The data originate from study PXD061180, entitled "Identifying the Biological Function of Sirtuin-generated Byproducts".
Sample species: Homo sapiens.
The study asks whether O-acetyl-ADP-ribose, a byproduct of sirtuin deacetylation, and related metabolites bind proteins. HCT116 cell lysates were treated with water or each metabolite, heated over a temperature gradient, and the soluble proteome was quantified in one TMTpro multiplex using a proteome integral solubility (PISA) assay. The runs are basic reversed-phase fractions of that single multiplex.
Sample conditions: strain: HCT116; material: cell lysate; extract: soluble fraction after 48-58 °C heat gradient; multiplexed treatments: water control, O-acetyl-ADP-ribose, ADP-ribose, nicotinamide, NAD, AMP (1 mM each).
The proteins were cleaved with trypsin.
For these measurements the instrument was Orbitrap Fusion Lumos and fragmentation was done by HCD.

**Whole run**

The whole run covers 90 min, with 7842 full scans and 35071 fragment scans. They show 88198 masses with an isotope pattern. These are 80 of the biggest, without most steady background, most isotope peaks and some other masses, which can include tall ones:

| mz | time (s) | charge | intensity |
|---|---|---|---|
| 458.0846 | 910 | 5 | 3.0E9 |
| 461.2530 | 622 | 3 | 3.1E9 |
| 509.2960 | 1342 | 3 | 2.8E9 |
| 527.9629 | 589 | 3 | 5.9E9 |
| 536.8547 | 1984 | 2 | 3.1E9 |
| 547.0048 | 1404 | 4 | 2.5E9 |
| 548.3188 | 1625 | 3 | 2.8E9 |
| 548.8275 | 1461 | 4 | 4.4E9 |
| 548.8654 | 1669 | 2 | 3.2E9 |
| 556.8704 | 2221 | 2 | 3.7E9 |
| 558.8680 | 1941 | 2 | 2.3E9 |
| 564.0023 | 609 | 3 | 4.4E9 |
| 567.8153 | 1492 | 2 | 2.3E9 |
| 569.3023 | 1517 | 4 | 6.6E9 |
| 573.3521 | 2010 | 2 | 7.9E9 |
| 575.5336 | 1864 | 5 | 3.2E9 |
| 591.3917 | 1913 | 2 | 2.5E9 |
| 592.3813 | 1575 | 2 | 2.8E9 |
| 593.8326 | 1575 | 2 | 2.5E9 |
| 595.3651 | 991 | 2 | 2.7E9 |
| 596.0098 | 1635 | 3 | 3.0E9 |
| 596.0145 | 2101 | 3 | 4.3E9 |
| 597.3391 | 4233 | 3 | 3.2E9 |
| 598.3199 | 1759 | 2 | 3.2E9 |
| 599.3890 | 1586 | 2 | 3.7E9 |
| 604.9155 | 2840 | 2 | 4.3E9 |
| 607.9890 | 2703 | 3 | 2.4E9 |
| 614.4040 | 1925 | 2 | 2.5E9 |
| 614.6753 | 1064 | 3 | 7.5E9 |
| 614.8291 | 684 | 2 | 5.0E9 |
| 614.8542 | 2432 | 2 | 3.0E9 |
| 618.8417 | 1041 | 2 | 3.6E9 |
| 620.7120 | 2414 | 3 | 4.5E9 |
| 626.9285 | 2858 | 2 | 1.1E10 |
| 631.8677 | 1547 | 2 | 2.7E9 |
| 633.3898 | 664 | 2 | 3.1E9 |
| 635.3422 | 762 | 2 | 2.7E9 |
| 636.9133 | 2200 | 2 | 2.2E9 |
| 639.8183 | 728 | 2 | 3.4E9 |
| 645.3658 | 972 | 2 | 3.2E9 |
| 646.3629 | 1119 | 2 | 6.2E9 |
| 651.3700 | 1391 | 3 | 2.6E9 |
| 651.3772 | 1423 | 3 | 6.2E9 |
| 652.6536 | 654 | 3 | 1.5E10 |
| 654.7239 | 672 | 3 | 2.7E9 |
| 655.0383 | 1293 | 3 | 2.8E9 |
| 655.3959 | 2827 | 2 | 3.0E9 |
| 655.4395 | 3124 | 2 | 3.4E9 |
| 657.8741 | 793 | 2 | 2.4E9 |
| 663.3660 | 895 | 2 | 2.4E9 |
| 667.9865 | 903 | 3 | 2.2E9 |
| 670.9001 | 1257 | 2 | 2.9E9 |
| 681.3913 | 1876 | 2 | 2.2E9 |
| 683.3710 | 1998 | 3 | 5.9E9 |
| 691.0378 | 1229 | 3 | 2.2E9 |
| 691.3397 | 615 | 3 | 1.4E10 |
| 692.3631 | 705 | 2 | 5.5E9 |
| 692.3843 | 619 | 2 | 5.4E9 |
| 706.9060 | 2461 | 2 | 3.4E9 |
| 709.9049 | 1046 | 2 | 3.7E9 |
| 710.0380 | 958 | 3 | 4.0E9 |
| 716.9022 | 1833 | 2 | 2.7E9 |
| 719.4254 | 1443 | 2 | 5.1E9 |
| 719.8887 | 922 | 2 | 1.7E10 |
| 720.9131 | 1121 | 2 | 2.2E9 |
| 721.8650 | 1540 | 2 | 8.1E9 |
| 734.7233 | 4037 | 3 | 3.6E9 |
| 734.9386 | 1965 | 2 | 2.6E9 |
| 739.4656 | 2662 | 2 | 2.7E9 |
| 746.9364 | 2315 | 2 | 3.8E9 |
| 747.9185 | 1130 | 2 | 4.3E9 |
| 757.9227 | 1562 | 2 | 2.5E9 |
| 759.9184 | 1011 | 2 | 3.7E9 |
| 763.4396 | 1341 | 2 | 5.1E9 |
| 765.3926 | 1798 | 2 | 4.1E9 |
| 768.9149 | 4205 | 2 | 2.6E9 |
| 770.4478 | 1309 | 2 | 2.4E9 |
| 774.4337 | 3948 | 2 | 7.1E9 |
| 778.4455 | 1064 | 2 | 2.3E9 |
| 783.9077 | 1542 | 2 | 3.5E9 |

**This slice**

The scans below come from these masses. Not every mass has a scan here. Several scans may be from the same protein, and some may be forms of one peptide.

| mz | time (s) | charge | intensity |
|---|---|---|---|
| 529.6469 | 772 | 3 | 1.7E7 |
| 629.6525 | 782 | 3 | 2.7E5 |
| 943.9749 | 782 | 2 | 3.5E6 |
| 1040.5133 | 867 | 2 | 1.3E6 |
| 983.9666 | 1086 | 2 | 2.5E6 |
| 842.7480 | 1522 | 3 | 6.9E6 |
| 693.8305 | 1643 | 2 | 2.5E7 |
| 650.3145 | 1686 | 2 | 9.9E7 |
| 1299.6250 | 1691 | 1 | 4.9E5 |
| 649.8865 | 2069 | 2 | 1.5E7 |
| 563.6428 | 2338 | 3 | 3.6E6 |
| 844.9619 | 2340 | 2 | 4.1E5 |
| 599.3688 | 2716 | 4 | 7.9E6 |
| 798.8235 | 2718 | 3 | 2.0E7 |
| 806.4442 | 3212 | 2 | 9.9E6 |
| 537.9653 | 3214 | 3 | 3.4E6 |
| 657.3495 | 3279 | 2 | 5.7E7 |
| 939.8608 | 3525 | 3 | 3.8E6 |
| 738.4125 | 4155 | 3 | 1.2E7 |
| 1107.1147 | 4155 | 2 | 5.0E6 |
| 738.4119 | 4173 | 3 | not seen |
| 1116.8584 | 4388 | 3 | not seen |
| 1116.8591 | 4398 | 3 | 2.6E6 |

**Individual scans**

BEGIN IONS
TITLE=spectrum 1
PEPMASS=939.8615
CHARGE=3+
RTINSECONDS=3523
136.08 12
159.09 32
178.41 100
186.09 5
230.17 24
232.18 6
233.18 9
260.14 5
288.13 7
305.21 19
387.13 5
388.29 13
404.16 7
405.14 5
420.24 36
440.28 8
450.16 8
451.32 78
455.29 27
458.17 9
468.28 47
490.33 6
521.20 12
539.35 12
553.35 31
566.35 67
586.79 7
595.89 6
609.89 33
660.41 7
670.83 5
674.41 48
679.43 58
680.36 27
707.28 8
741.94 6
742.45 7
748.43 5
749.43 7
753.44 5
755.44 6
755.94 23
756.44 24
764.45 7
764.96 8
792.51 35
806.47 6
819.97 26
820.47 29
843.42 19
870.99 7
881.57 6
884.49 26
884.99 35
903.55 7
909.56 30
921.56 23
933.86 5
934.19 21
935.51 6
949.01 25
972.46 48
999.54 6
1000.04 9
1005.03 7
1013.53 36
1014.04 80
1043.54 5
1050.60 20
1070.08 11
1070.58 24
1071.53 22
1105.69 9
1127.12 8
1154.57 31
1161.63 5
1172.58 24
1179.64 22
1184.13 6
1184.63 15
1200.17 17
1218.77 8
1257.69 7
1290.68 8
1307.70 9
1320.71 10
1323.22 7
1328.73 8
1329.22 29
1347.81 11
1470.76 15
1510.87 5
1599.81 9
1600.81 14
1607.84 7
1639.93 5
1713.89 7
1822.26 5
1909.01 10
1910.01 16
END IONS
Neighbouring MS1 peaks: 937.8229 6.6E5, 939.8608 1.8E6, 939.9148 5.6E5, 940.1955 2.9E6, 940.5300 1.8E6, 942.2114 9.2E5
Peak assignments:
- 136.08: imm(Y)
- 305.21: tag ion
- 420.24: b1
- 451.32: y1
- 455.29: b3^2
- 490.33: int(GK(+304.21))
- 553.35: b5^2
- 566.35: y2
- 609.89: b6^2
- 674.41: b7^2
- 679.43: y3
- 755.94: b8^2
- 756.44: b8^2+i
- 792.51: y4
- 819.97: b9^2
- 820.47: b9^2+i
- 881.57: a3
- 884.49: b10^2
- 884.99: b10^2+i
- 903.55: y5-H2O
- 909.56: b3
- 921.56: y5
- 933.86: precursor-H2O^3
- 934.19: precursor-NH3^3
- 949.01: b11^2
- 1005.03: b12-NH3^2
- 1013.53: b12^2
- 1014.04: b12^2+i
- 1050.60: y6
- 1070.08: b13^2
- 1070.58: b13^2+i
- 1105.69: b5
- 1161.63: y7-H2O
- 1179.64: y7
- 1184.13: b15^2
- 1184.63: b15^2+i
- 1218.77: b6
- 1290.68: y8-NH3
- 1307.70: y8
- 1347.81: b7
- 1470.76: y9
- 1510.87: b8
- 1599.81: y10
- 1600.81: y10+i
- 1909.01: y13
- 1910.01: y13+i
Interpretation: (+304.21)-DGK(+304.21)PVIEYQEEELLDK(+304.21), very high
From: Vacuolar fusion protein CCZ1 homolog (CCZ1, P86791)

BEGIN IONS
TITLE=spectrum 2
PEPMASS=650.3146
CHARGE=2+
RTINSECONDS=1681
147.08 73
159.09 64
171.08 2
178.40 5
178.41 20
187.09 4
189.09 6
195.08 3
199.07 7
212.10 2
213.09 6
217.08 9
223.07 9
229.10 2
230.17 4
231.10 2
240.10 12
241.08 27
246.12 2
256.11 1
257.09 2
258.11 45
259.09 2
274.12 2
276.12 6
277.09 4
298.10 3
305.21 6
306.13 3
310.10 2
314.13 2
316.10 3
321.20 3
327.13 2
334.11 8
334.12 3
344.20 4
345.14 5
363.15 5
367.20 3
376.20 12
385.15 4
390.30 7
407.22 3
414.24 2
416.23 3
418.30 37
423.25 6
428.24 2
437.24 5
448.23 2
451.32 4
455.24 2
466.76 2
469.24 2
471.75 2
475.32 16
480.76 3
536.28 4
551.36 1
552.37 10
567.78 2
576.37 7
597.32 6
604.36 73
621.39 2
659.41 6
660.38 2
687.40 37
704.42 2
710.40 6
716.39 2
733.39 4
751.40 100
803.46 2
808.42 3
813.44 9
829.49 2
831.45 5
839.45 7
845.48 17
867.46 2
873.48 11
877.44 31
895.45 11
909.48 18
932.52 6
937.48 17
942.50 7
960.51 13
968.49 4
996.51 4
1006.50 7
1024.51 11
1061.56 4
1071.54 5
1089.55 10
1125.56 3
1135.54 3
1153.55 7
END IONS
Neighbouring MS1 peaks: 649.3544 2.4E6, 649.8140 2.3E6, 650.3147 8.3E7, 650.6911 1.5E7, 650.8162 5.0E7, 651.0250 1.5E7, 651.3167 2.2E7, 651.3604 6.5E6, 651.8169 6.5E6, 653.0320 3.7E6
Peak assignments:
- 147.08: y1
- 159.09: imm(W)
- 189.09: int(SE-CO)
- 199.07: int(SE-H2O)
- 217.08: int(SE)
- 246.12: int(WS-CO)
- 256.11: int(WS-H2O)
- 258.11: y2-H2O
- 259.09: y2-NH3
- 274.12: int(WS)
- 276.12: y2
- 277.09: int(EM(+15.99))
- 305.21: tag ion
- 306.13: int(M(+15.99)W-CO)
- 316.10: int(GEM(+15.99)-H2O)
- 334.11: int(GEM(+15.99))
- 334.12: int(M(+15.99)W)
- 345.14: y3-H2O
- 363.15: y3
- 390.30: a1
- 418.30: b1
- 475.32: b2
- 576.37: a3
- 604.36: b3
- 687.40: b4-CH4SO
- 733.39: b4-H2O
- 751.40: b4
- 873.48: b5-CH4SO
- 909.48: a5
- 937.48: b5
- 960.51: b6-CH4SO
- 996.51: a6
- 1006.50: b6-H2O
- 1024.51: b6
- 1089.55: b7-CH4SO
- 1125.56: a7
- 1135.54: b7-H2O
- 1153.55: b7
Interpretation: (+304.21)-LGEM(+15.99)WSEQ, very high
From: High mobility group protein B2 (HMGB2, P26583)

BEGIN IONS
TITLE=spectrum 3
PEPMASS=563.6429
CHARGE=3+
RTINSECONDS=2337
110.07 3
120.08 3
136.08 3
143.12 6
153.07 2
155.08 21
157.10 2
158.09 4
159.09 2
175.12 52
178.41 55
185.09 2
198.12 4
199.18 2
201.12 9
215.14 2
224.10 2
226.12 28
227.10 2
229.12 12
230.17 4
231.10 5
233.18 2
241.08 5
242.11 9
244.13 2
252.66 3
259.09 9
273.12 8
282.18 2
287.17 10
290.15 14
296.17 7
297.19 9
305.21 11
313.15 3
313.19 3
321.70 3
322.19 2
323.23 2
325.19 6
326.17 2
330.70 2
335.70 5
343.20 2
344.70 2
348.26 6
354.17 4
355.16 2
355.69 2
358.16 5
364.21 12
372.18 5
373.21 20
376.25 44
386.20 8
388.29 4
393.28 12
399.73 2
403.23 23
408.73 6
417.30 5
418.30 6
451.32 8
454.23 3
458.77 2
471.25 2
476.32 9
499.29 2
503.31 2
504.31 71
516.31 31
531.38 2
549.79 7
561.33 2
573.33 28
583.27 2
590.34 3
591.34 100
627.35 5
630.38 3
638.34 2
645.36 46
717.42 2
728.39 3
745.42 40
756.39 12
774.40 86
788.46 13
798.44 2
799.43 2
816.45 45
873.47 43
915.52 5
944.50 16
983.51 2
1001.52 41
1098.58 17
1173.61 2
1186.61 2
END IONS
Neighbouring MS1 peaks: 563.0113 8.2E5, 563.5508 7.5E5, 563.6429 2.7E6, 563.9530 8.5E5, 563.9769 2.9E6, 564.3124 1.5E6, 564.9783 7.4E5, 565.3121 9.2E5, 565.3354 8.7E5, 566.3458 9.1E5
Peak assignments:
- 155.08: int(PG)
- 157.10: int(SP-CO)
- 158.09: y1-NH3
- 175.12: y1
- 185.09: int(SP)
- 201.12: int(VE-CO)
- 224.10: int(SPG-H2O)
- 226.12: int(PGA)
- 229.12: int(VE)
- 231.10: int(EE-CO)
- 241.08: int(EE-H2O)
- 242.11: int(SPG)
- 259.09: int(EE)
- 273.12: y2-NH3
- 290.15: y2
- 305.21: tag ion
- 313.15: int(QSP)
- 325.19: int(PGAV)
- 348.26: a1
- 354.17: int(EEI-H2O)
- 358.16: int(VEE)
- 372.18: int(EEI)
- 376.25: b1
- 386.20: y3-NH3
- 403.23: y3
- 454.23: int(PGAVE)
- 471.25: int(VEEI)
- 476.32: a2
- 499.29: y4-NH3
- 504.31: b2
- 516.31: y4
- 549.79: y10^2
- 573.33: b3-H2O
- 583.27: int(PGAVEE)
- 591.34: b3
- 627.35: y5-H2O
- 645.36: y5
- 717.42: a5
- 728.39: b5-NH3
- 745.42: b5
- 756.39: y6-H2O
- 774.40: y6
- 788.46: a6
- 798.44: b6-H2O
- 799.43: b6-NH3
- 816.45: b6
- 873.47: y7
- 915.52: b7
- 944.50: y8
- 983.51: y9-H2O
- 1001.52: y9
- 1098.58: y10
- 1173.61: b9
Interpretation: (+304.21)-AQSPGAVEEILDR, very high
From: BET1-like protein (BET1L, Q9NYM9)

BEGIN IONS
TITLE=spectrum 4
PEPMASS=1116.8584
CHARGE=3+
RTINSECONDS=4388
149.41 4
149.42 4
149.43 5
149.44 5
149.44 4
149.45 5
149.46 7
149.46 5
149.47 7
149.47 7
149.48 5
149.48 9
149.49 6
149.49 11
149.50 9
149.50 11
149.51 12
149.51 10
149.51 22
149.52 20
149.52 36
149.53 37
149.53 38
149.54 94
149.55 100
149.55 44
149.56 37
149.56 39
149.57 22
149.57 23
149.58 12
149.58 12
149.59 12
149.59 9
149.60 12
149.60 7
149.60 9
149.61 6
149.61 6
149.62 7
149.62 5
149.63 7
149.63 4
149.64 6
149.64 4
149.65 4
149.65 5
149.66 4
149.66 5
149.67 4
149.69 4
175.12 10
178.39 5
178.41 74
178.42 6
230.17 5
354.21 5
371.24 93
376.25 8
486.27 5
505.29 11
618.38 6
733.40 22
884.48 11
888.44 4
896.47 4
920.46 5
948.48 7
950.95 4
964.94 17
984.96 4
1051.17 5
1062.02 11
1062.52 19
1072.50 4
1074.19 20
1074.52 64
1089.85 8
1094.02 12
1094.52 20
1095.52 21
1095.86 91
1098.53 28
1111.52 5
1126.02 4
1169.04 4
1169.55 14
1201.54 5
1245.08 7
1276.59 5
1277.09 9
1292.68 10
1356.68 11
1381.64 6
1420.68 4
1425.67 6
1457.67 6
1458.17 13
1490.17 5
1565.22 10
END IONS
Peak assignments:
- 175.12: y1
- 354.21: y3-NH3
- 371.24: y3
- 376.25: b1
- 486.27: y4
- 505.29: b2
- 618.38: b3
- 733.40: b4
- 884.48: y8-CH4SO
- 896.47: b5
- 948.48: y8
- 964.94: b14^2
- 1094.02: y19-CH4SO^2
- 1094.52: y19-CH4SO^2+i
- 1095.52: precursor-CH4SO^3
- 1098.53: b7
- 1126.02: y19^2
- 1169.55: b8
- 1356.68: y12-CH4SO
- 1381.64: b10
- 1420.68: y12
Interpretation: (+304.21)-AEIDYSDAPDEFRDPLM(+15.99)DTLM(+15.99)TDPVR, very high
From: Ubiquitin conjugation factor E4 B (UBE4B, O95155)

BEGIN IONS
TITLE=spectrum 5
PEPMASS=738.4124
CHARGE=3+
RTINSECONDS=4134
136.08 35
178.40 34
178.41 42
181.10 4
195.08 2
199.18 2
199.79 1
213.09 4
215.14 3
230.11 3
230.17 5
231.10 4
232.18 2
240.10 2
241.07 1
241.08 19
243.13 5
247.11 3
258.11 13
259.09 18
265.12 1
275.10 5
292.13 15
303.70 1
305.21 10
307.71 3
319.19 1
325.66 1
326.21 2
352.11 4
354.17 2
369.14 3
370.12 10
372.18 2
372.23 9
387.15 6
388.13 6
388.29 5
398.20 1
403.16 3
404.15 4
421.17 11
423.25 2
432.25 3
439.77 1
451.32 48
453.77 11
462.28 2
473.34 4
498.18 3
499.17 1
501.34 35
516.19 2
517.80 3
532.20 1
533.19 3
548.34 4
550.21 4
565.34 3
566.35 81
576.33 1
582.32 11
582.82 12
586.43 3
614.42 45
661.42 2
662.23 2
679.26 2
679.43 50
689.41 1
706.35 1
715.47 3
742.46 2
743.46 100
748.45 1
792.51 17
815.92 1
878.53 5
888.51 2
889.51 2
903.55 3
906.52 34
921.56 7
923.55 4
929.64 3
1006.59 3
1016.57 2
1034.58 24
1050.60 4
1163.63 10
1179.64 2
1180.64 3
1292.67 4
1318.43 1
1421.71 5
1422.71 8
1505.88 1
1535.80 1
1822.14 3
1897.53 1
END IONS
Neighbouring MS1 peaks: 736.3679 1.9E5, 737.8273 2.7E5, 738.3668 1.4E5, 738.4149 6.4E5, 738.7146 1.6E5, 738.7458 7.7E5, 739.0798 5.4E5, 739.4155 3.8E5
Against scan 1, this peptide measures about 604.35 Da lighter. The peaks in common include that scan's y1, y2, y3, y4, y5, y6 and y7. Shifted by that mass: that scan's b5 to 501.34 (b2 here), b6 to 614.42 (b3 here), b7 to 743.46 (b4 here), b8 to 906.52 (b5 here).
Peak assignments:
- 136.08: imm(Y)
- 215.14: int(IE-CO)
- 230.11: int(QE-CO)
- 231.10: int(EE-CO)
- 240.10: int(QE-H2O)
- 241.08: int(EE-H2O)
- 243.13: int(IE)
- 258.11: int(QE)
- 259.09: int(EE)
- 292.13: int(YQ)
- 305.21: tag ion
- 354.17: int(EEL-H2O)
- 369.14: int(QEE-H2O)
- 370.12: int(EEE-H2O)
- 372.18: int(EEL)
- 387.15: int(QEE)
- 388.13: int(EEE)
- 403.16: int(EYQ-H2O)
- 421.17: int(EYQ)
- 451.32: y1
- 473.34: a2
- 501.34: b2
- 516.19: int(QEEE)
- 548.34: y2-H2O
- 550.21: int(EYQE)
- 566.35: y2
- 586.43: a3
- 614.42: b3
- 661.42: y3-H2O
- 679.43: y3
- 715.47: a4
- 743.46: b4
- 792.51: y4
- 878.53: a5
- 888.51: b5-H2O
- 889.51: b5-H2O+i
- 903.55: y5-H2O
- 906.52: b5
- 921.56: y5
- 1006.59: a6
- 1016.57: b6-H2O
- 1034.58: b6
- 1050.60: y6
- 1163.63: b7
- 1179.64: y7
- 1180.64: y7+i
- 1292.67: b8
- 1421.71: b9
- 1422.71: b9+i
Interpretation: (+304.21)-PVIEYQEEELLDK(+304.21), very high
From: Vacuolar fusion protein CCZ1 homolog (CCZ1, P86791)

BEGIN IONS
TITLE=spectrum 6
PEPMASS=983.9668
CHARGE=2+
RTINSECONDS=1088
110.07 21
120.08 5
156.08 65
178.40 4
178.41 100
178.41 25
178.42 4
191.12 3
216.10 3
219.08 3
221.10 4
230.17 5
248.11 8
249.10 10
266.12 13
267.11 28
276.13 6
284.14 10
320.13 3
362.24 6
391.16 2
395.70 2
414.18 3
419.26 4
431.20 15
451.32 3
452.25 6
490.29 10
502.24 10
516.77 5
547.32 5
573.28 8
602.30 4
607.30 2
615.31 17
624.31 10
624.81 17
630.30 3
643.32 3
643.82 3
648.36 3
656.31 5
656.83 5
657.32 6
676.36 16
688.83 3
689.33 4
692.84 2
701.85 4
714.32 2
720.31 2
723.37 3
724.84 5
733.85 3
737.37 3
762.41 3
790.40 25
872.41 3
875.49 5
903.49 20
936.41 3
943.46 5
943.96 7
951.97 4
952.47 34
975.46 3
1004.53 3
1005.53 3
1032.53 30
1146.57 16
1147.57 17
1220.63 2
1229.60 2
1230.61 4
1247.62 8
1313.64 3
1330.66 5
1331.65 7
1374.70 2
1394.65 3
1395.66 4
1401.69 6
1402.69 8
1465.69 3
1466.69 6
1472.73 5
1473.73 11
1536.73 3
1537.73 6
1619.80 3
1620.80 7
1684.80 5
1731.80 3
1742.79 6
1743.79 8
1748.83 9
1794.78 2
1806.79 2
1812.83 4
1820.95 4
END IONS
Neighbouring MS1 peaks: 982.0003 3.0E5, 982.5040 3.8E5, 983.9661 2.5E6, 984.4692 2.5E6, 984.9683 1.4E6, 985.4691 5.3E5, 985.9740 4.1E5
Peak assignments:
- 110.07: imm(H)
- 120.08: imm(F)
- 156.08: y1
- 266.12: y2-H2O
- 267.11: y2-NH3
- 284.14: y2
- 320.13: int(TM(+15.99)A)
- 362.24: b1
- 391.16: int(TM(+15.99)AA)
- 414.18: y3-NH3
- 419.26: b2
- 431.20: y3
- 490.29: b3
- 502.24: y4
- 547.32: b4
- 573.28: y5
- 648.36: a5
- 656.31: y6-CH4SO
- 676.36: b5
- 720.31: y6
- 762.41: a6
- 790.40: b6
- 875.49: a7
- 903.49: b7
- 951.97: precursor-CH4SO^2
- 975.46: precursor-NH3^2
- 1004.53: a8
- 1032.53: b8
- 1146.57: b9
- 1147.57: b9+i
- 1229.60: b10-H2O
- 1247.62: b10
- 1330.66: b11-CH4SO
- 1331.65: b11-CH4SO+i
- 1394.65: b11
- 1395.66: b11+i
- 1401.69: b12-CH4SO
- 1402.69: b12-CH4SO+i
- 1465.69: b12
- 1472.73: b13-CH4SO
- 1536.73: b13
- 1537.73: b13+i
- 1619.80: b14-CH4SO
Interpretation: (+304.21)-GGAGENLENTM(+15.99)AAFQH, very high
From: Lysophospholipase D GDPD1 (GDPD1, Q8N9F7)

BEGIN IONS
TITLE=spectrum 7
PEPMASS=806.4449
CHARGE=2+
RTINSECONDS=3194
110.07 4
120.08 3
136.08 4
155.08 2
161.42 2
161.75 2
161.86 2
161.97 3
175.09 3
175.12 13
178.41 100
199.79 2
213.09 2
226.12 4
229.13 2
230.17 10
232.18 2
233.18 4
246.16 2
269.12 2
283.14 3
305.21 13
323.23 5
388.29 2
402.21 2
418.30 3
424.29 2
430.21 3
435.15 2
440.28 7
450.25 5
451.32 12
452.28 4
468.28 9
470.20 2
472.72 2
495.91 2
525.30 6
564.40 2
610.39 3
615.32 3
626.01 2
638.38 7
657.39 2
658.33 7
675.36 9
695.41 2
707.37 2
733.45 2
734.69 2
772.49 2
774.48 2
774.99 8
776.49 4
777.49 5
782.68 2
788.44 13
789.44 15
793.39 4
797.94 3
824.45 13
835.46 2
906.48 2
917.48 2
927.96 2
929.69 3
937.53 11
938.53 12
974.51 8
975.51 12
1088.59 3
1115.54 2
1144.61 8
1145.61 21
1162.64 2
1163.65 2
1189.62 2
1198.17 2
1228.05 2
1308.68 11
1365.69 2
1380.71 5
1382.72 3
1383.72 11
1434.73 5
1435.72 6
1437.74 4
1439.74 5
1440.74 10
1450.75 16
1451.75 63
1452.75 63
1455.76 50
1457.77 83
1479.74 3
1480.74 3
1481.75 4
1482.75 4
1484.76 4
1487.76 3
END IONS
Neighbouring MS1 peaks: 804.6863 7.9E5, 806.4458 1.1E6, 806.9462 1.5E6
Peak assignments:
- 120.08: imm(F)
- 136.08: imm(Y)
- 175.12: y1
- 229.13: y2-NH3
- 246.16: y2
- 305.21: tag ion
- 440.28: a1
- 450.25: y4
- 468.28: b1
- 525.30: b2
- 610.39: a3
- 638.38: b3
- 658.33: y6-NH3
- 675.36: y6
- 695.41: b4
- 788.44: y7
- 824.45: b5
- 917.48: y8
- 937.53: b6
- 938.53: b6+i
- 974.51: y9
- 1144.61: y11
- 1145.61: b8-NH3
- 1162.64: b8
- 1163.65: b8+i
Interpretation: (+304.21)-YGLGELPQGFAR, very high
From: Rab GDP dissociation inhibitor beta (GDI2, P50395) (or a close relative)

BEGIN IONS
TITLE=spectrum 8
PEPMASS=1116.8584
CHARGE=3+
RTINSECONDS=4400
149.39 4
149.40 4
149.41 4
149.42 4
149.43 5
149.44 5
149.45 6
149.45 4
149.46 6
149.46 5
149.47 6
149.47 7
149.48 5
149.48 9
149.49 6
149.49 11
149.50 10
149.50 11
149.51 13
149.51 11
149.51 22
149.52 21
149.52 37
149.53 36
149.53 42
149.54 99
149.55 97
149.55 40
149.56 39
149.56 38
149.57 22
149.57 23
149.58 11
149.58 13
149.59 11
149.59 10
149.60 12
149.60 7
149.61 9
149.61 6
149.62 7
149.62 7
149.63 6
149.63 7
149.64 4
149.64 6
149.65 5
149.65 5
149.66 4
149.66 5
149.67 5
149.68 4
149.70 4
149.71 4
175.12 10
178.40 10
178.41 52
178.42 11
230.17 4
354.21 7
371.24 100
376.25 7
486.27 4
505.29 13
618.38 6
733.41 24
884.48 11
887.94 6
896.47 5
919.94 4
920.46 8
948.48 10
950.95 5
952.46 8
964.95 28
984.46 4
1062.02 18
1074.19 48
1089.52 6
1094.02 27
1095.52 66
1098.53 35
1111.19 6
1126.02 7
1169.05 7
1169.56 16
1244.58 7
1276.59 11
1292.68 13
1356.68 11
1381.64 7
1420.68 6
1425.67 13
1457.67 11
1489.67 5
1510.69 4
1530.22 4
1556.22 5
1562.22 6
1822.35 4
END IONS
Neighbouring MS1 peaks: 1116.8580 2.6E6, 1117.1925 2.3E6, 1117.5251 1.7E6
The same precursor as scan 4 and at about the same time. Shared peaks include that scan's b10, b14^2, y1, y3, y4, y8, y12 and y19^2.
Peak assignments:
- 175.12: y1
- 354.21: y3-NH3
- 371.24: y3
- 376.25: b1
- 486.27: y4
- 505.29: b2
- 618.38: b3
- 733.41: b4
- 884.48: y8-CH4SO
- 887.94: y15-CH4SO^2
- 896.47: b5
- 919.94: y15^2
- 948.48: y8
- 952.46: y16-CH4SO^2
- 964.95: b14^2
- 984.46: y16^2
- 1094.02: y19-CH4SO^2
- 1095.52: precursor-CH4SO^3
- 1098.53: b7
- 1111.19: precursor-NH3^3
- 1126.02: y19^2
- 1169.56: b8
- 1356.68: y12-CH4SO
- 1381.64: b10
- 1420.68: y12
- 1489.67: b23^2
- 1510.69: b11
Interpretation: (+304.21)-AEIDYSDAPDEFRDPLM(+15.99)DTLM(+15.99)TDPVR, very high
From: Ubiquitin conjugation factor E4 B (UBE4B, O95155)

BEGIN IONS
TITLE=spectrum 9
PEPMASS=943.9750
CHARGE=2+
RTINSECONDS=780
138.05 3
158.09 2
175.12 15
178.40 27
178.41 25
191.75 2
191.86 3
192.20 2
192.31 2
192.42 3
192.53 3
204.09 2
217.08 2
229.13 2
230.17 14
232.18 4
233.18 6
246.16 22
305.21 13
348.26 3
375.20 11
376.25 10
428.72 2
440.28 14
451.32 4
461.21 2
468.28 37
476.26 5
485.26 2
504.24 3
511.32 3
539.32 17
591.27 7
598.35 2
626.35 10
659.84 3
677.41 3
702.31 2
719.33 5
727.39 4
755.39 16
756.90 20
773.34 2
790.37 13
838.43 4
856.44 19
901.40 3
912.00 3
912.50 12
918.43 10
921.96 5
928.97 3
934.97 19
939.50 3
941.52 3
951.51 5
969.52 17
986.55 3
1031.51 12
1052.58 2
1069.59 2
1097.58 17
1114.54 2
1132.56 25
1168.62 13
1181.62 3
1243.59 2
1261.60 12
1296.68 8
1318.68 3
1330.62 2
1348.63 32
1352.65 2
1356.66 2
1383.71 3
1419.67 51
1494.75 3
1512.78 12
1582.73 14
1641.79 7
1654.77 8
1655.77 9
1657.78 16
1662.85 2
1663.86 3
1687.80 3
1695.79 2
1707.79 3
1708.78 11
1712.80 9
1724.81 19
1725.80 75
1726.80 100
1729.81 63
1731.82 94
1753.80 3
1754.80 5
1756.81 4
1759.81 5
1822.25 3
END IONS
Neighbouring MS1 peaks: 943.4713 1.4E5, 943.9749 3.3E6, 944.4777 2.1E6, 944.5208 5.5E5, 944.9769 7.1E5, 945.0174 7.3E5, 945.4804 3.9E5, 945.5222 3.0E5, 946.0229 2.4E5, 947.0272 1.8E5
Peak assignments:
- 158.09: y1-NH3
- 175.12: y1
- 217.08: int(SE)
- 229.13: y2-NH3
- 246.16: y2
- 305.21: tag ion
- 375.20: y3
- 440.28: a1
- 468.28: b1
- 504.24: y4
- 511.32: a2
- 539.32: b2
- 591.27: y5
- 598.35: a3
- 626.35: b3
- 702.31: y6-NH3
- 719.33: y6
- 727.39: a4
- 755.39: b4
- 773.34: y7-NH3
- 790.37: y7
- 838.43: b5-H2O
- 856.44: b5
- 901.40: y8-NH3
- 918.43: y8
- 934.97: precursor-H2O^2
- 941.52: a6
- 951.51: b6-H2O
- 969.52: b6
- 1031.51: y9
- 1069.59: a7
- 1097.58: b7
- 1114.54: y10-H2O
- 1132.56: y10
- 1168.62: b8
- 1243.59: y11-H2O
- 1261.60: y11
- 1296.68: b9
- 1330.62: y12-H2O
- 1348.63: y12
- 1383.71: b10
- 1419.67: y13
- 1494.75: b11-H2O
- 1641.79: b12
- 1695.79: b13-NH3
Interpretation: (+304.21)-YASETLQAQSEEAR, very high
From: Pre-mRNA-splicing factor ISY1 homolog (ISY1, Q9ULR0)

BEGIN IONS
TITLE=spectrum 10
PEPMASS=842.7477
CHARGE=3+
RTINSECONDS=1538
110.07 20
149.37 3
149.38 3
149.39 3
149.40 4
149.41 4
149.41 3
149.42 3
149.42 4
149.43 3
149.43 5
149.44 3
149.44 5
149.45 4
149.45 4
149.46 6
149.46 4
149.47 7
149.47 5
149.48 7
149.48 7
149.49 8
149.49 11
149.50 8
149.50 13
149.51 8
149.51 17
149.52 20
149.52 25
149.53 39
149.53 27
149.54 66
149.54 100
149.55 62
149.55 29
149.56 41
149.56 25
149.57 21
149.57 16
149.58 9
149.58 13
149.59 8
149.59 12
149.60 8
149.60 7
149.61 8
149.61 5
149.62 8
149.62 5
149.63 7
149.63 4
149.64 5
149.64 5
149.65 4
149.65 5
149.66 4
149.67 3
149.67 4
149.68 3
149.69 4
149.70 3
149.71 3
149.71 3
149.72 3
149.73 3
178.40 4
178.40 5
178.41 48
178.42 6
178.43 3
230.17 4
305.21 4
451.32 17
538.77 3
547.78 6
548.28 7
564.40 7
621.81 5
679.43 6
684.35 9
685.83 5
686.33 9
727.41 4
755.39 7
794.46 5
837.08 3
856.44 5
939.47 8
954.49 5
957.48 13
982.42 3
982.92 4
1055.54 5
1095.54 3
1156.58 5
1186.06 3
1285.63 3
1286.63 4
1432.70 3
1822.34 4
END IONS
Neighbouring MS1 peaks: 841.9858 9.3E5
Peak assignments:
- 110.07: imm(H)
- 305.21: tag ion
- 451.32: y1
- 538.77: b7-H2O^2
- 547.78: b7^2
- 548.28: b7^2+i
- 564.40: y2
- 679.43: y3
- 684.35: b3
- 685.83: b9^2
- 755.39: b4
- 794.46: y4
- 837.08: precursor-NH3^3
- 856.44: b5
- 939.47: b6-H2O
- 954.49: y5
- 957.48: b6
- 1055.54: y6
- 1156.58: y7
- 1285.63: y8
- 1286.63: y8+i
- 1432.70: y9
Interpretation: (+304.21)-TYDATTHFETTC(+57.02)DDIK(+304.21), high
From: Rab GDP dissociation inhibitor beta (GDI2, P50395)

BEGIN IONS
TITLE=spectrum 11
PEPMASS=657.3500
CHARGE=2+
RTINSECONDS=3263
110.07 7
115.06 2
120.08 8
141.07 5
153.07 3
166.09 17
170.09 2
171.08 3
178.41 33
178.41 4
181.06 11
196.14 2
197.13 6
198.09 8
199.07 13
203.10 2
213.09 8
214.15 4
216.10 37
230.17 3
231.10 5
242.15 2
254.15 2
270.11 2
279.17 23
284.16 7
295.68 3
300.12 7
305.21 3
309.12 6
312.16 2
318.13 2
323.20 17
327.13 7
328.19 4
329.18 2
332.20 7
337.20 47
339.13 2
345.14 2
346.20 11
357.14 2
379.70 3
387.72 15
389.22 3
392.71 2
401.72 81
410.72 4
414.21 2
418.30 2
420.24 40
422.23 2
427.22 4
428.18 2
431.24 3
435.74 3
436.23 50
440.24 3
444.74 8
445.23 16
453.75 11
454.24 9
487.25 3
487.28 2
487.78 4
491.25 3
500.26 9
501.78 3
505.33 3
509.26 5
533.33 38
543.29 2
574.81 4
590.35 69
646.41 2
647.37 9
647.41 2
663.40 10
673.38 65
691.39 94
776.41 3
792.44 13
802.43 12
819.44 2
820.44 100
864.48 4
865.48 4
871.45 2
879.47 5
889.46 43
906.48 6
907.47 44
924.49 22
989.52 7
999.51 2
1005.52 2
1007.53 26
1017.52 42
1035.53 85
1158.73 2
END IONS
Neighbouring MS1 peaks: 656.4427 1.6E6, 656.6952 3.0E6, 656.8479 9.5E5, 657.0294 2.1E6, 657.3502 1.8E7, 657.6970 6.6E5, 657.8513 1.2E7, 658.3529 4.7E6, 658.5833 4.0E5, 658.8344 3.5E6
Peak assignments:
- 120.08: imm(F)
- 166.09: y1
- 198.09: int(SQ-H2O)
- 203.10: int(TE-CO)
- 213.09: int(TE-H2O)
- 214.15: int(QI-CO)
- 216.10: int(SQ)
- 231.10: int(TE)
- 242.15: int(QI)
- 279.17: y2
- 300.12: int(TES-H2O)
- 305.21: tag ion
- 318.13: int(TES)
- 327.13: int(ESQ-H2O)
- 329.18: int(SQI)
- 345.14: int(ESQ)
- 389.22: y3-H2O
- 420.24: b1
- 505.33: a2
- 533.33: b2
- 590.35: b3
- 663.40: a4
- 673.38: b4-H2O
- 691.39: b4
- 792.44: a5
- 802.43: b5-H2O
- 820.44: b5
- 879.47: a6
- 889.46: b6-H2O
- 907.47: b6
- 1007.53: a7
- 1017.52: b7-H2O
- 1035.53: b7
Interpretation: (+304.21)-DLGTESQIF, very high
From: Rab GDP dissociation inhibitor beta (GDI2, P50395)

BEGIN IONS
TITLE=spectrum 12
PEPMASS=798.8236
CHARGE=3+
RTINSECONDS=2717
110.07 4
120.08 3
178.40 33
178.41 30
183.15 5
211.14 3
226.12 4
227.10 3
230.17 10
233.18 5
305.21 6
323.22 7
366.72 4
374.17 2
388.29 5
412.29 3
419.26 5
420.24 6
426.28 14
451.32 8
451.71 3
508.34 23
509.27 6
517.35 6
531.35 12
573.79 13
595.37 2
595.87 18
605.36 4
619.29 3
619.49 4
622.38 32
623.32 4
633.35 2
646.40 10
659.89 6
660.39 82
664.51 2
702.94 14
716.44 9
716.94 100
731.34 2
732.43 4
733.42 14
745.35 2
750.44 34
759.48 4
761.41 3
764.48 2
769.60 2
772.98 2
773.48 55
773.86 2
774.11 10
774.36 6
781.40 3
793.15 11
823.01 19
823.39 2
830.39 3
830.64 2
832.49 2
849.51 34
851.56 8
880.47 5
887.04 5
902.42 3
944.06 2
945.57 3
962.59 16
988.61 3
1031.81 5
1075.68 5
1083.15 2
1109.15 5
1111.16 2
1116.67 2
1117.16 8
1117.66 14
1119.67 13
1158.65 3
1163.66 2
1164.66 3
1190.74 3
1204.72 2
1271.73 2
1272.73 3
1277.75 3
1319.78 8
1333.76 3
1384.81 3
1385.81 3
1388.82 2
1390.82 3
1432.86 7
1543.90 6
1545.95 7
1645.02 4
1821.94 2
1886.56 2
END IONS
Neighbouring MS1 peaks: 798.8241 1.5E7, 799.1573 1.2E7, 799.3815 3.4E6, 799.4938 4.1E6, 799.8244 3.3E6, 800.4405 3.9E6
Peak assignments:
- 183.15: int(PI-CO)
- 211.14: int(PI)
- 305.21: tag ion
- 419.26: b1
- 426.28: b2^2
- 451.32: y1
- 508.34: y2
- 531.35: b4^2
- 595.87: b5^2
- 605.36: y3-NH3
- 622.38: y3
- 660.39: b6^2
- 716.94: b7^2
- 732.43: y4-H2O
- 733.42: y4-NH3
- 750.44: y4
- 764.48: b8-H2O^2
- 773.48: b8^2
- 793.15: precursor-NH3^3
- 823.01: b9^2
- 832.49: y5-NH3
- 849.51: y5
- 851.56: b2
- 887.04: b10^2
- 944.06: b11^2
- 945.57: y6-NH3
- 962.59: y6
- 988.61: y12^2
- 1075.68: y7
- 1190.74: b5
- 1204.72: y8
- 1319.78: b6
- 1333.76: y9
- 1432.86: b7
- 1543.90: y11
- 1545.95: b8
- 1645.02: b9
Interpretation: (+304.21)-NK(+304.21)PIEEIIVQNGK(+304.21), very high
From: Rab GDP dissociation inhibitor beta (GDI2, P50395)

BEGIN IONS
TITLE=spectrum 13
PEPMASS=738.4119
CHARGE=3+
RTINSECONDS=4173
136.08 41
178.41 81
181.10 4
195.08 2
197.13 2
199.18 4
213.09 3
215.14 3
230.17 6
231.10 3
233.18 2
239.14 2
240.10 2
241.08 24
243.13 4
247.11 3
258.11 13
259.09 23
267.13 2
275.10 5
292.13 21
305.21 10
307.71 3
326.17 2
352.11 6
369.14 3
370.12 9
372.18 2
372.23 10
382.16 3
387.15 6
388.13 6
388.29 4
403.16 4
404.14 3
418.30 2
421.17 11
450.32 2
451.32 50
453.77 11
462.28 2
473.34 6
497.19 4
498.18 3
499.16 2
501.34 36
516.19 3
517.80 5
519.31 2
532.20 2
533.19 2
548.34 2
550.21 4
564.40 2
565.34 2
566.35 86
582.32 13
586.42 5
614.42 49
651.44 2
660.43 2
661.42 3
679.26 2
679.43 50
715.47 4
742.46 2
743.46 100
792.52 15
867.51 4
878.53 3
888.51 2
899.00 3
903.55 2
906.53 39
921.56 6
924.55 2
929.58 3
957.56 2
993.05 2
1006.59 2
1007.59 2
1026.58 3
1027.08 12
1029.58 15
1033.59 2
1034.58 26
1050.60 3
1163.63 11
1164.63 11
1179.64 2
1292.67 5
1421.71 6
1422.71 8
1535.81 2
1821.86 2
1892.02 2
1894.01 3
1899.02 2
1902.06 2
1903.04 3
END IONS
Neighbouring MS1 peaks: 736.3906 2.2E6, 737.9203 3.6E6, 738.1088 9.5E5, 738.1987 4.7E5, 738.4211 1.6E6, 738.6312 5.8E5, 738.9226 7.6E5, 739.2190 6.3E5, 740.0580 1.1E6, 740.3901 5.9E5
Same precursor as scan 5. Recurring here: that scan's b9, y1, y2, y3, y4, y5, y6 and y7.
Peak assignments:
- 136.08: imm(Y)
- 215.14: int(IE-CO)
- 231.10: int(EE-CO)
- 240.10: int(QE-H2O)
- 241.08: int(EE-H2O)
- 243.13: int(IE)
- 258.11: int(QE)
- 259.09: int(EE)
- 292.13: int(YQ)
- 305.21: tag ion
- 369.14: int(QEE-H2O)
- 370.12: int(EEE-H2O)
- 372.18: int(EEL)
- 387.15: int(QEE)
- 388.13: int(EEE)
- 403.16: int(EYQ-H2O)
- 421.17: int(EYQ)
- 451.32: y1
- 473.34: a2
- 501.34: b2
- 516.19: int(QEEE)
- 548.34: y2-H2O
- 550.21: int(EYQE)
- 566.35: y2
- 586.42: a3
- 614.42: b3
- 661.42: y3-H2O
- 679.43: y3
- 715.47: a4
- 743.46: b4
- 792.52: y4
- 878.53: a5
- 888.51: b5-H2O
- 903.55: y5-H2O
- 906.53: b5
- 921.56: y5
- 1006.59: a6
- 1034.58: b6
- 1050.60: y6
- 1163.63: b7
- 1164.63: b7+i
- 1179.64: y7
- 1292.67: b8
- 1421.71: b9
- 1422.71: b9+i
Interpretation: (+304.21)-PVIEYQEEELLDK(+304.21), very high
From: Vacuolar fusion protein CCZ1 homolog (CCZ1, P86791)

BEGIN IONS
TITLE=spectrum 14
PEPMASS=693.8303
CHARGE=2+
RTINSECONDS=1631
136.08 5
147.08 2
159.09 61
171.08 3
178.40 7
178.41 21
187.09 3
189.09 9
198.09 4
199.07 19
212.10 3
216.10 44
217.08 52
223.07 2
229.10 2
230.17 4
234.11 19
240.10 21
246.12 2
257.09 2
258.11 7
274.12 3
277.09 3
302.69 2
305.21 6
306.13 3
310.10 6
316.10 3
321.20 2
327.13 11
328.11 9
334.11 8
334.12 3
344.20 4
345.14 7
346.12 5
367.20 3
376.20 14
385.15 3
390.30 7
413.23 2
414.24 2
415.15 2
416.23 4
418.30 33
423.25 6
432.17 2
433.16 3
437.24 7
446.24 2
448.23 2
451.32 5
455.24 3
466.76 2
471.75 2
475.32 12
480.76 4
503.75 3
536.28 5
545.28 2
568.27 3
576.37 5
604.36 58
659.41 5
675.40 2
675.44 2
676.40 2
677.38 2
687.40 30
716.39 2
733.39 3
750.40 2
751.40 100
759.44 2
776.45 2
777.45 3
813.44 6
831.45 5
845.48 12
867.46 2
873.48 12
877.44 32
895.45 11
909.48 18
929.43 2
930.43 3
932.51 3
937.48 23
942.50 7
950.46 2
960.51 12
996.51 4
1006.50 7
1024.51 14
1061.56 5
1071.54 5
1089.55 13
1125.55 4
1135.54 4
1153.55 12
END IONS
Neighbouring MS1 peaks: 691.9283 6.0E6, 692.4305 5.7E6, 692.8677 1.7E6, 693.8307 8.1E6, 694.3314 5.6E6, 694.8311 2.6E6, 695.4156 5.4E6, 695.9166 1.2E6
Against scan 2, this peptide measures about 87.03 Da heavier. The peaks in common include scan 2's b1, b2, b3, b4, b5, b6 and b7. Moved by the same mass: scan 2's y1 to 234.11 (y2 here).
Peak assignments:
- 159.09: imm(W)
- 216.10: y2-H2O
- 217.08: y2-NH3
- 234.11: y2
- 240.10: int(EQ-H2O)
- 246.12: int(WS-CO)
- 258.11: int(EQ)
- 274.12: int(WS)
- 277.09: int(EM(+15.99))
- 305.21: tag ion
- 306.13: int(M(+15.99)W-CO)
- 316.10: int(GEM(+15.99)-H2O)
- 334.11: int(GEM(+15.99))
- 334.12: int(M(+15.99)W)
- 345.14: y3-H2O
- 346.12: y3-NH3
- 390.30: a1
- 418.30: b1
- 432.17: y4-H2O
- 433.16: y4-NH3
- 475.32: b2
- 576.37: a3
- 604.36: b3
- 687.40: b4-CH4SO
- 733.39: b4-H2O
- 751.40: b4
- 873.48: b5-CH4SO
- 909.48: a5
- 937.48: b5
- 960.51: b6-CH4SO
- 996.51: a6
- 1006.50: b6-H2O
- 1024.51: b6
- 1089.55: b7-CH4SO
- 1125.55: a7
- 1135.54: b7-H2O
- 1153.55: b7
Interpretation: (+304.21)-LGEM(+15.99)WSEQS, very high
From: High mobility group protein B2 (HMGB2, P26583)

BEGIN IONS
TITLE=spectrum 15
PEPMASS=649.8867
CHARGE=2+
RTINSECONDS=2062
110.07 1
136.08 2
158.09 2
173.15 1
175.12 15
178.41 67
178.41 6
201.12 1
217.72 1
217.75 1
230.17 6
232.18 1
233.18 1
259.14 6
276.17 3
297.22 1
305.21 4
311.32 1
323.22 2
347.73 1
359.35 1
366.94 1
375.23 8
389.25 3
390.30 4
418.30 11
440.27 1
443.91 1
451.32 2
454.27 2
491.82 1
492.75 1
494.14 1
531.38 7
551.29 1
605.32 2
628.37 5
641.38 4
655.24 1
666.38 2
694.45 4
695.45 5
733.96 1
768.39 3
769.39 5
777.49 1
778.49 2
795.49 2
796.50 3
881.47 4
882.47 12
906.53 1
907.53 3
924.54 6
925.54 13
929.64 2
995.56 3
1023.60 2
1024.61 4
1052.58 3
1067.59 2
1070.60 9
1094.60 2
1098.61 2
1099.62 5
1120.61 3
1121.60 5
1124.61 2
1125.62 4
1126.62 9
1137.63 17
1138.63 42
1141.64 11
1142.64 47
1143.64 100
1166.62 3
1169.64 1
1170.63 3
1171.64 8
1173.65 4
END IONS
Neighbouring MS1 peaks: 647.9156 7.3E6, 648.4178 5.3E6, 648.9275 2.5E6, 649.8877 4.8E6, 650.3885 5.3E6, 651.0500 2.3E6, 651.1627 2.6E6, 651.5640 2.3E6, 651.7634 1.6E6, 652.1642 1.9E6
Peak assignments:
- 136.08: imm(Y)
- 158.09: y1-NH3
- 175.12: y1
- 259.14: y2-NH3
- 276.17: y2
- 305.21: tag ion
- 375.23: y3
- 390.30: a1
- 418.30: b1
- 531.38: b2
- 605.32: y5
- 694.45: b3
- 768.39: y6
- 777.49: b4-H2O
- 795.49: b4
- 881.47: y7
- 906.53: b5-H2O
- 924.54: b5
- 1023.60: b6
Interpretation: (+304.21)-LLYTEVTR, very high
From: Rab GDP dissociation inhibitor beta (GDI2, P50395) (or a close relative)

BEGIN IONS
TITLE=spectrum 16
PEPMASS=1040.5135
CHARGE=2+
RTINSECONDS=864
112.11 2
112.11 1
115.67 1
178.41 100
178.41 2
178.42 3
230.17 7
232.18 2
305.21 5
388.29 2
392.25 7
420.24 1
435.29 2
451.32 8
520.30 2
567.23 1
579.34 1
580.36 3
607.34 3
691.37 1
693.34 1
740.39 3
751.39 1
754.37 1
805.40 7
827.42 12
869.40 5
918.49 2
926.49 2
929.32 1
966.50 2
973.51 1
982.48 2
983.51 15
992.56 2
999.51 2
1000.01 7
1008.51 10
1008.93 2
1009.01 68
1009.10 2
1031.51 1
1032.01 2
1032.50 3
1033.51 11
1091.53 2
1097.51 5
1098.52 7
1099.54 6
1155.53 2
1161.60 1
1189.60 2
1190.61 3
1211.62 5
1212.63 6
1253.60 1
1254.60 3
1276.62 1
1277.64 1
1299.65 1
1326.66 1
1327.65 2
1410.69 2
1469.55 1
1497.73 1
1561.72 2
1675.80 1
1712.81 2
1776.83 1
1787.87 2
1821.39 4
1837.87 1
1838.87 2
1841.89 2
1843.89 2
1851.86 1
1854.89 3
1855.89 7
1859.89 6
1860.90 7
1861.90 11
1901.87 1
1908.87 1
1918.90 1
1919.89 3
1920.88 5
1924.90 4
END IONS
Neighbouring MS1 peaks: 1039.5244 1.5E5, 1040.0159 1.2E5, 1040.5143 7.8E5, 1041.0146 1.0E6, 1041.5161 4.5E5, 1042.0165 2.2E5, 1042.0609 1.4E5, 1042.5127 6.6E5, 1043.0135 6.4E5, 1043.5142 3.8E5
Peak assignments:
- 305.21: tag ion
- 392.25: b1
- 451.32: y1
- 520.30: b2
- 579.34: a3
- 580.36: y2
- 607.34: b3
- 740.39: y3
- 754.37: b4
- 805.40: b5-CH4SO
- 827.42: y4
- 869.40: b5
- 918.49: b6-CH4SO
- 926.49: y5
- 982.48: b6
- 983.51: y6
- 1008.51: precursor-CH4SO^2
- 1031.51: precursor-H2O^2
- 1032.01: precursor-NH3^2
- 1032.50: precursor-NH3^2+i
- 1033.51: b7-CH4SO
- 1097.51: b7
- 1189.60: b9-CH4SO
- 1190.61: b9-CH4SO+i
- 1211.62: y8
- 1212.63: y8+i
- 1253.60: b9
- 1326.66: y9
Interpretation: (+304.21)-SQSM(+15.99)DIDGVSC(+57.02)EK(+304.21), very high
From: Ubiquitin conjugation factor E4 B (UBE4B, O95155)

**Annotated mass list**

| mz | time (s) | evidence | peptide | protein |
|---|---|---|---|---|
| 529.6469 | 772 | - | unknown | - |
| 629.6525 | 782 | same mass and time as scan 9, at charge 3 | (+304.21)-YASETLQAQSEEAR | ISY1 |
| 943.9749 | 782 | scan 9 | (+304.21)-YASETLQAQSEEAR | ISY1 |
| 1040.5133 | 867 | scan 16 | (+304.21)-SQSM(+15.99)DIDGVSC(+57.02)EK(+304.21) | UBE4B |
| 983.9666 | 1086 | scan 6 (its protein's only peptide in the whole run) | (+304.21)-GGAGENLENTM(+15.99)AAFQH | GDPD1 (rests on one peptide) |
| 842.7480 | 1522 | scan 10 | (+304.21)-TYDATTHFETTC(+57.02)DDIK(+304.21) | GDI2 |
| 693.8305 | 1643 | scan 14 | (+304.21)-LGEM(+15.99)WSEQS | HMGB2 |
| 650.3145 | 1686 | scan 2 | (+304.21)-LGEM(+15.99)WSEQ | HMGB2 |
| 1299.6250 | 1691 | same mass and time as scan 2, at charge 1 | (+304.21)-LGEM(+15.99)WSEQ | HMGB2 |
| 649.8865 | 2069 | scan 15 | (+304.21)-LLYTEVTR | GDI2 (or a close relative) |
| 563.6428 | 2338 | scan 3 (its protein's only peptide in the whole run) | (+304.21)-AQSPGAVEEILDR | BET1L (rests on one peptide) |
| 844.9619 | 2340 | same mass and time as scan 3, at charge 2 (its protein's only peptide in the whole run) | (+304.21)-AQSPGAVEEILDR | BET1L (rests on one peptide) |
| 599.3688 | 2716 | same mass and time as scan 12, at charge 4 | (+304.21)-NK(+304.21)PIEEIIVQNGK(+304.21) | GDI2 |
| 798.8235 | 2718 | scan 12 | (+304.21)-NK(+304.21)PIEEIIVQNGK(+304.21) | GDI2 |
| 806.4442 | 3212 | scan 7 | (+304.21)-YGLGELPQGFAR | GDI2 (or a close relative) |
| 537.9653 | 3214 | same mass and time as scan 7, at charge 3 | (+304.21)-YGLGELPQGFAR | GDI2 (or a close relative) |
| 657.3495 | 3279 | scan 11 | (+304.21)-DLGTESQIF | GDI2 |
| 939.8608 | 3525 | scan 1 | (+304.21)-DGK(+304.21)PVIEYQEEELLDK(+304.21) | CCZ1 |
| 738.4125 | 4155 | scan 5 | (+304.21)-PVIEYQEEELLDK(+304.21) | CCZ1 |
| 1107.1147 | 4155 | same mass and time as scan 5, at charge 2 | (+304.21)-PVIEYQEEELLDK(+304.21) | CCZ1 |
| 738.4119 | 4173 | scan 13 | (+304.21)-PVIEYQEEELLDK(+304.21) | CCZ1 |
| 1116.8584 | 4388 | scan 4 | (+304.21)-AEIDYSDAPDEFRDPLM(+15.99)DTLM(+15.99)TDPVR | UBE4B |
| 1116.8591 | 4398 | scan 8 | (+304.21)-AEIDYSDAPDEFRDPLM(+15.99)DTLM(+15.99)TDPVR | UBE4B |

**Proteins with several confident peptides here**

- Scans 1, 5 and 13: 2 peptides of Vacuolar fusion protein CCZ1 homolog (CCZ1, P86791). These scans cover residues 117-132 of its 482 residues.
- Scans 2 and 14: 2 peptides of High mobility group protein B2 (HMGB2, P26583). These scans cover residues 129-137 of its 209 residues.
- Scans 4, 8 and 16: 2 peptides of Ubiquitin conjugation factor E4 B (UBE4B, O95155). These scans cover residues 103-115 and 1221-1246 of its 1302 residues.
- Scans 7, 10, 11, 12 and 15: 5 peptides of Rab GDP dissociation inhibitor beta (GDI2, P50395). These scans cover residues 91-98, 229-240, 252-264, 391-399 and 403-418 of its 445 residues. 2 of the peptides could also come from a close relative.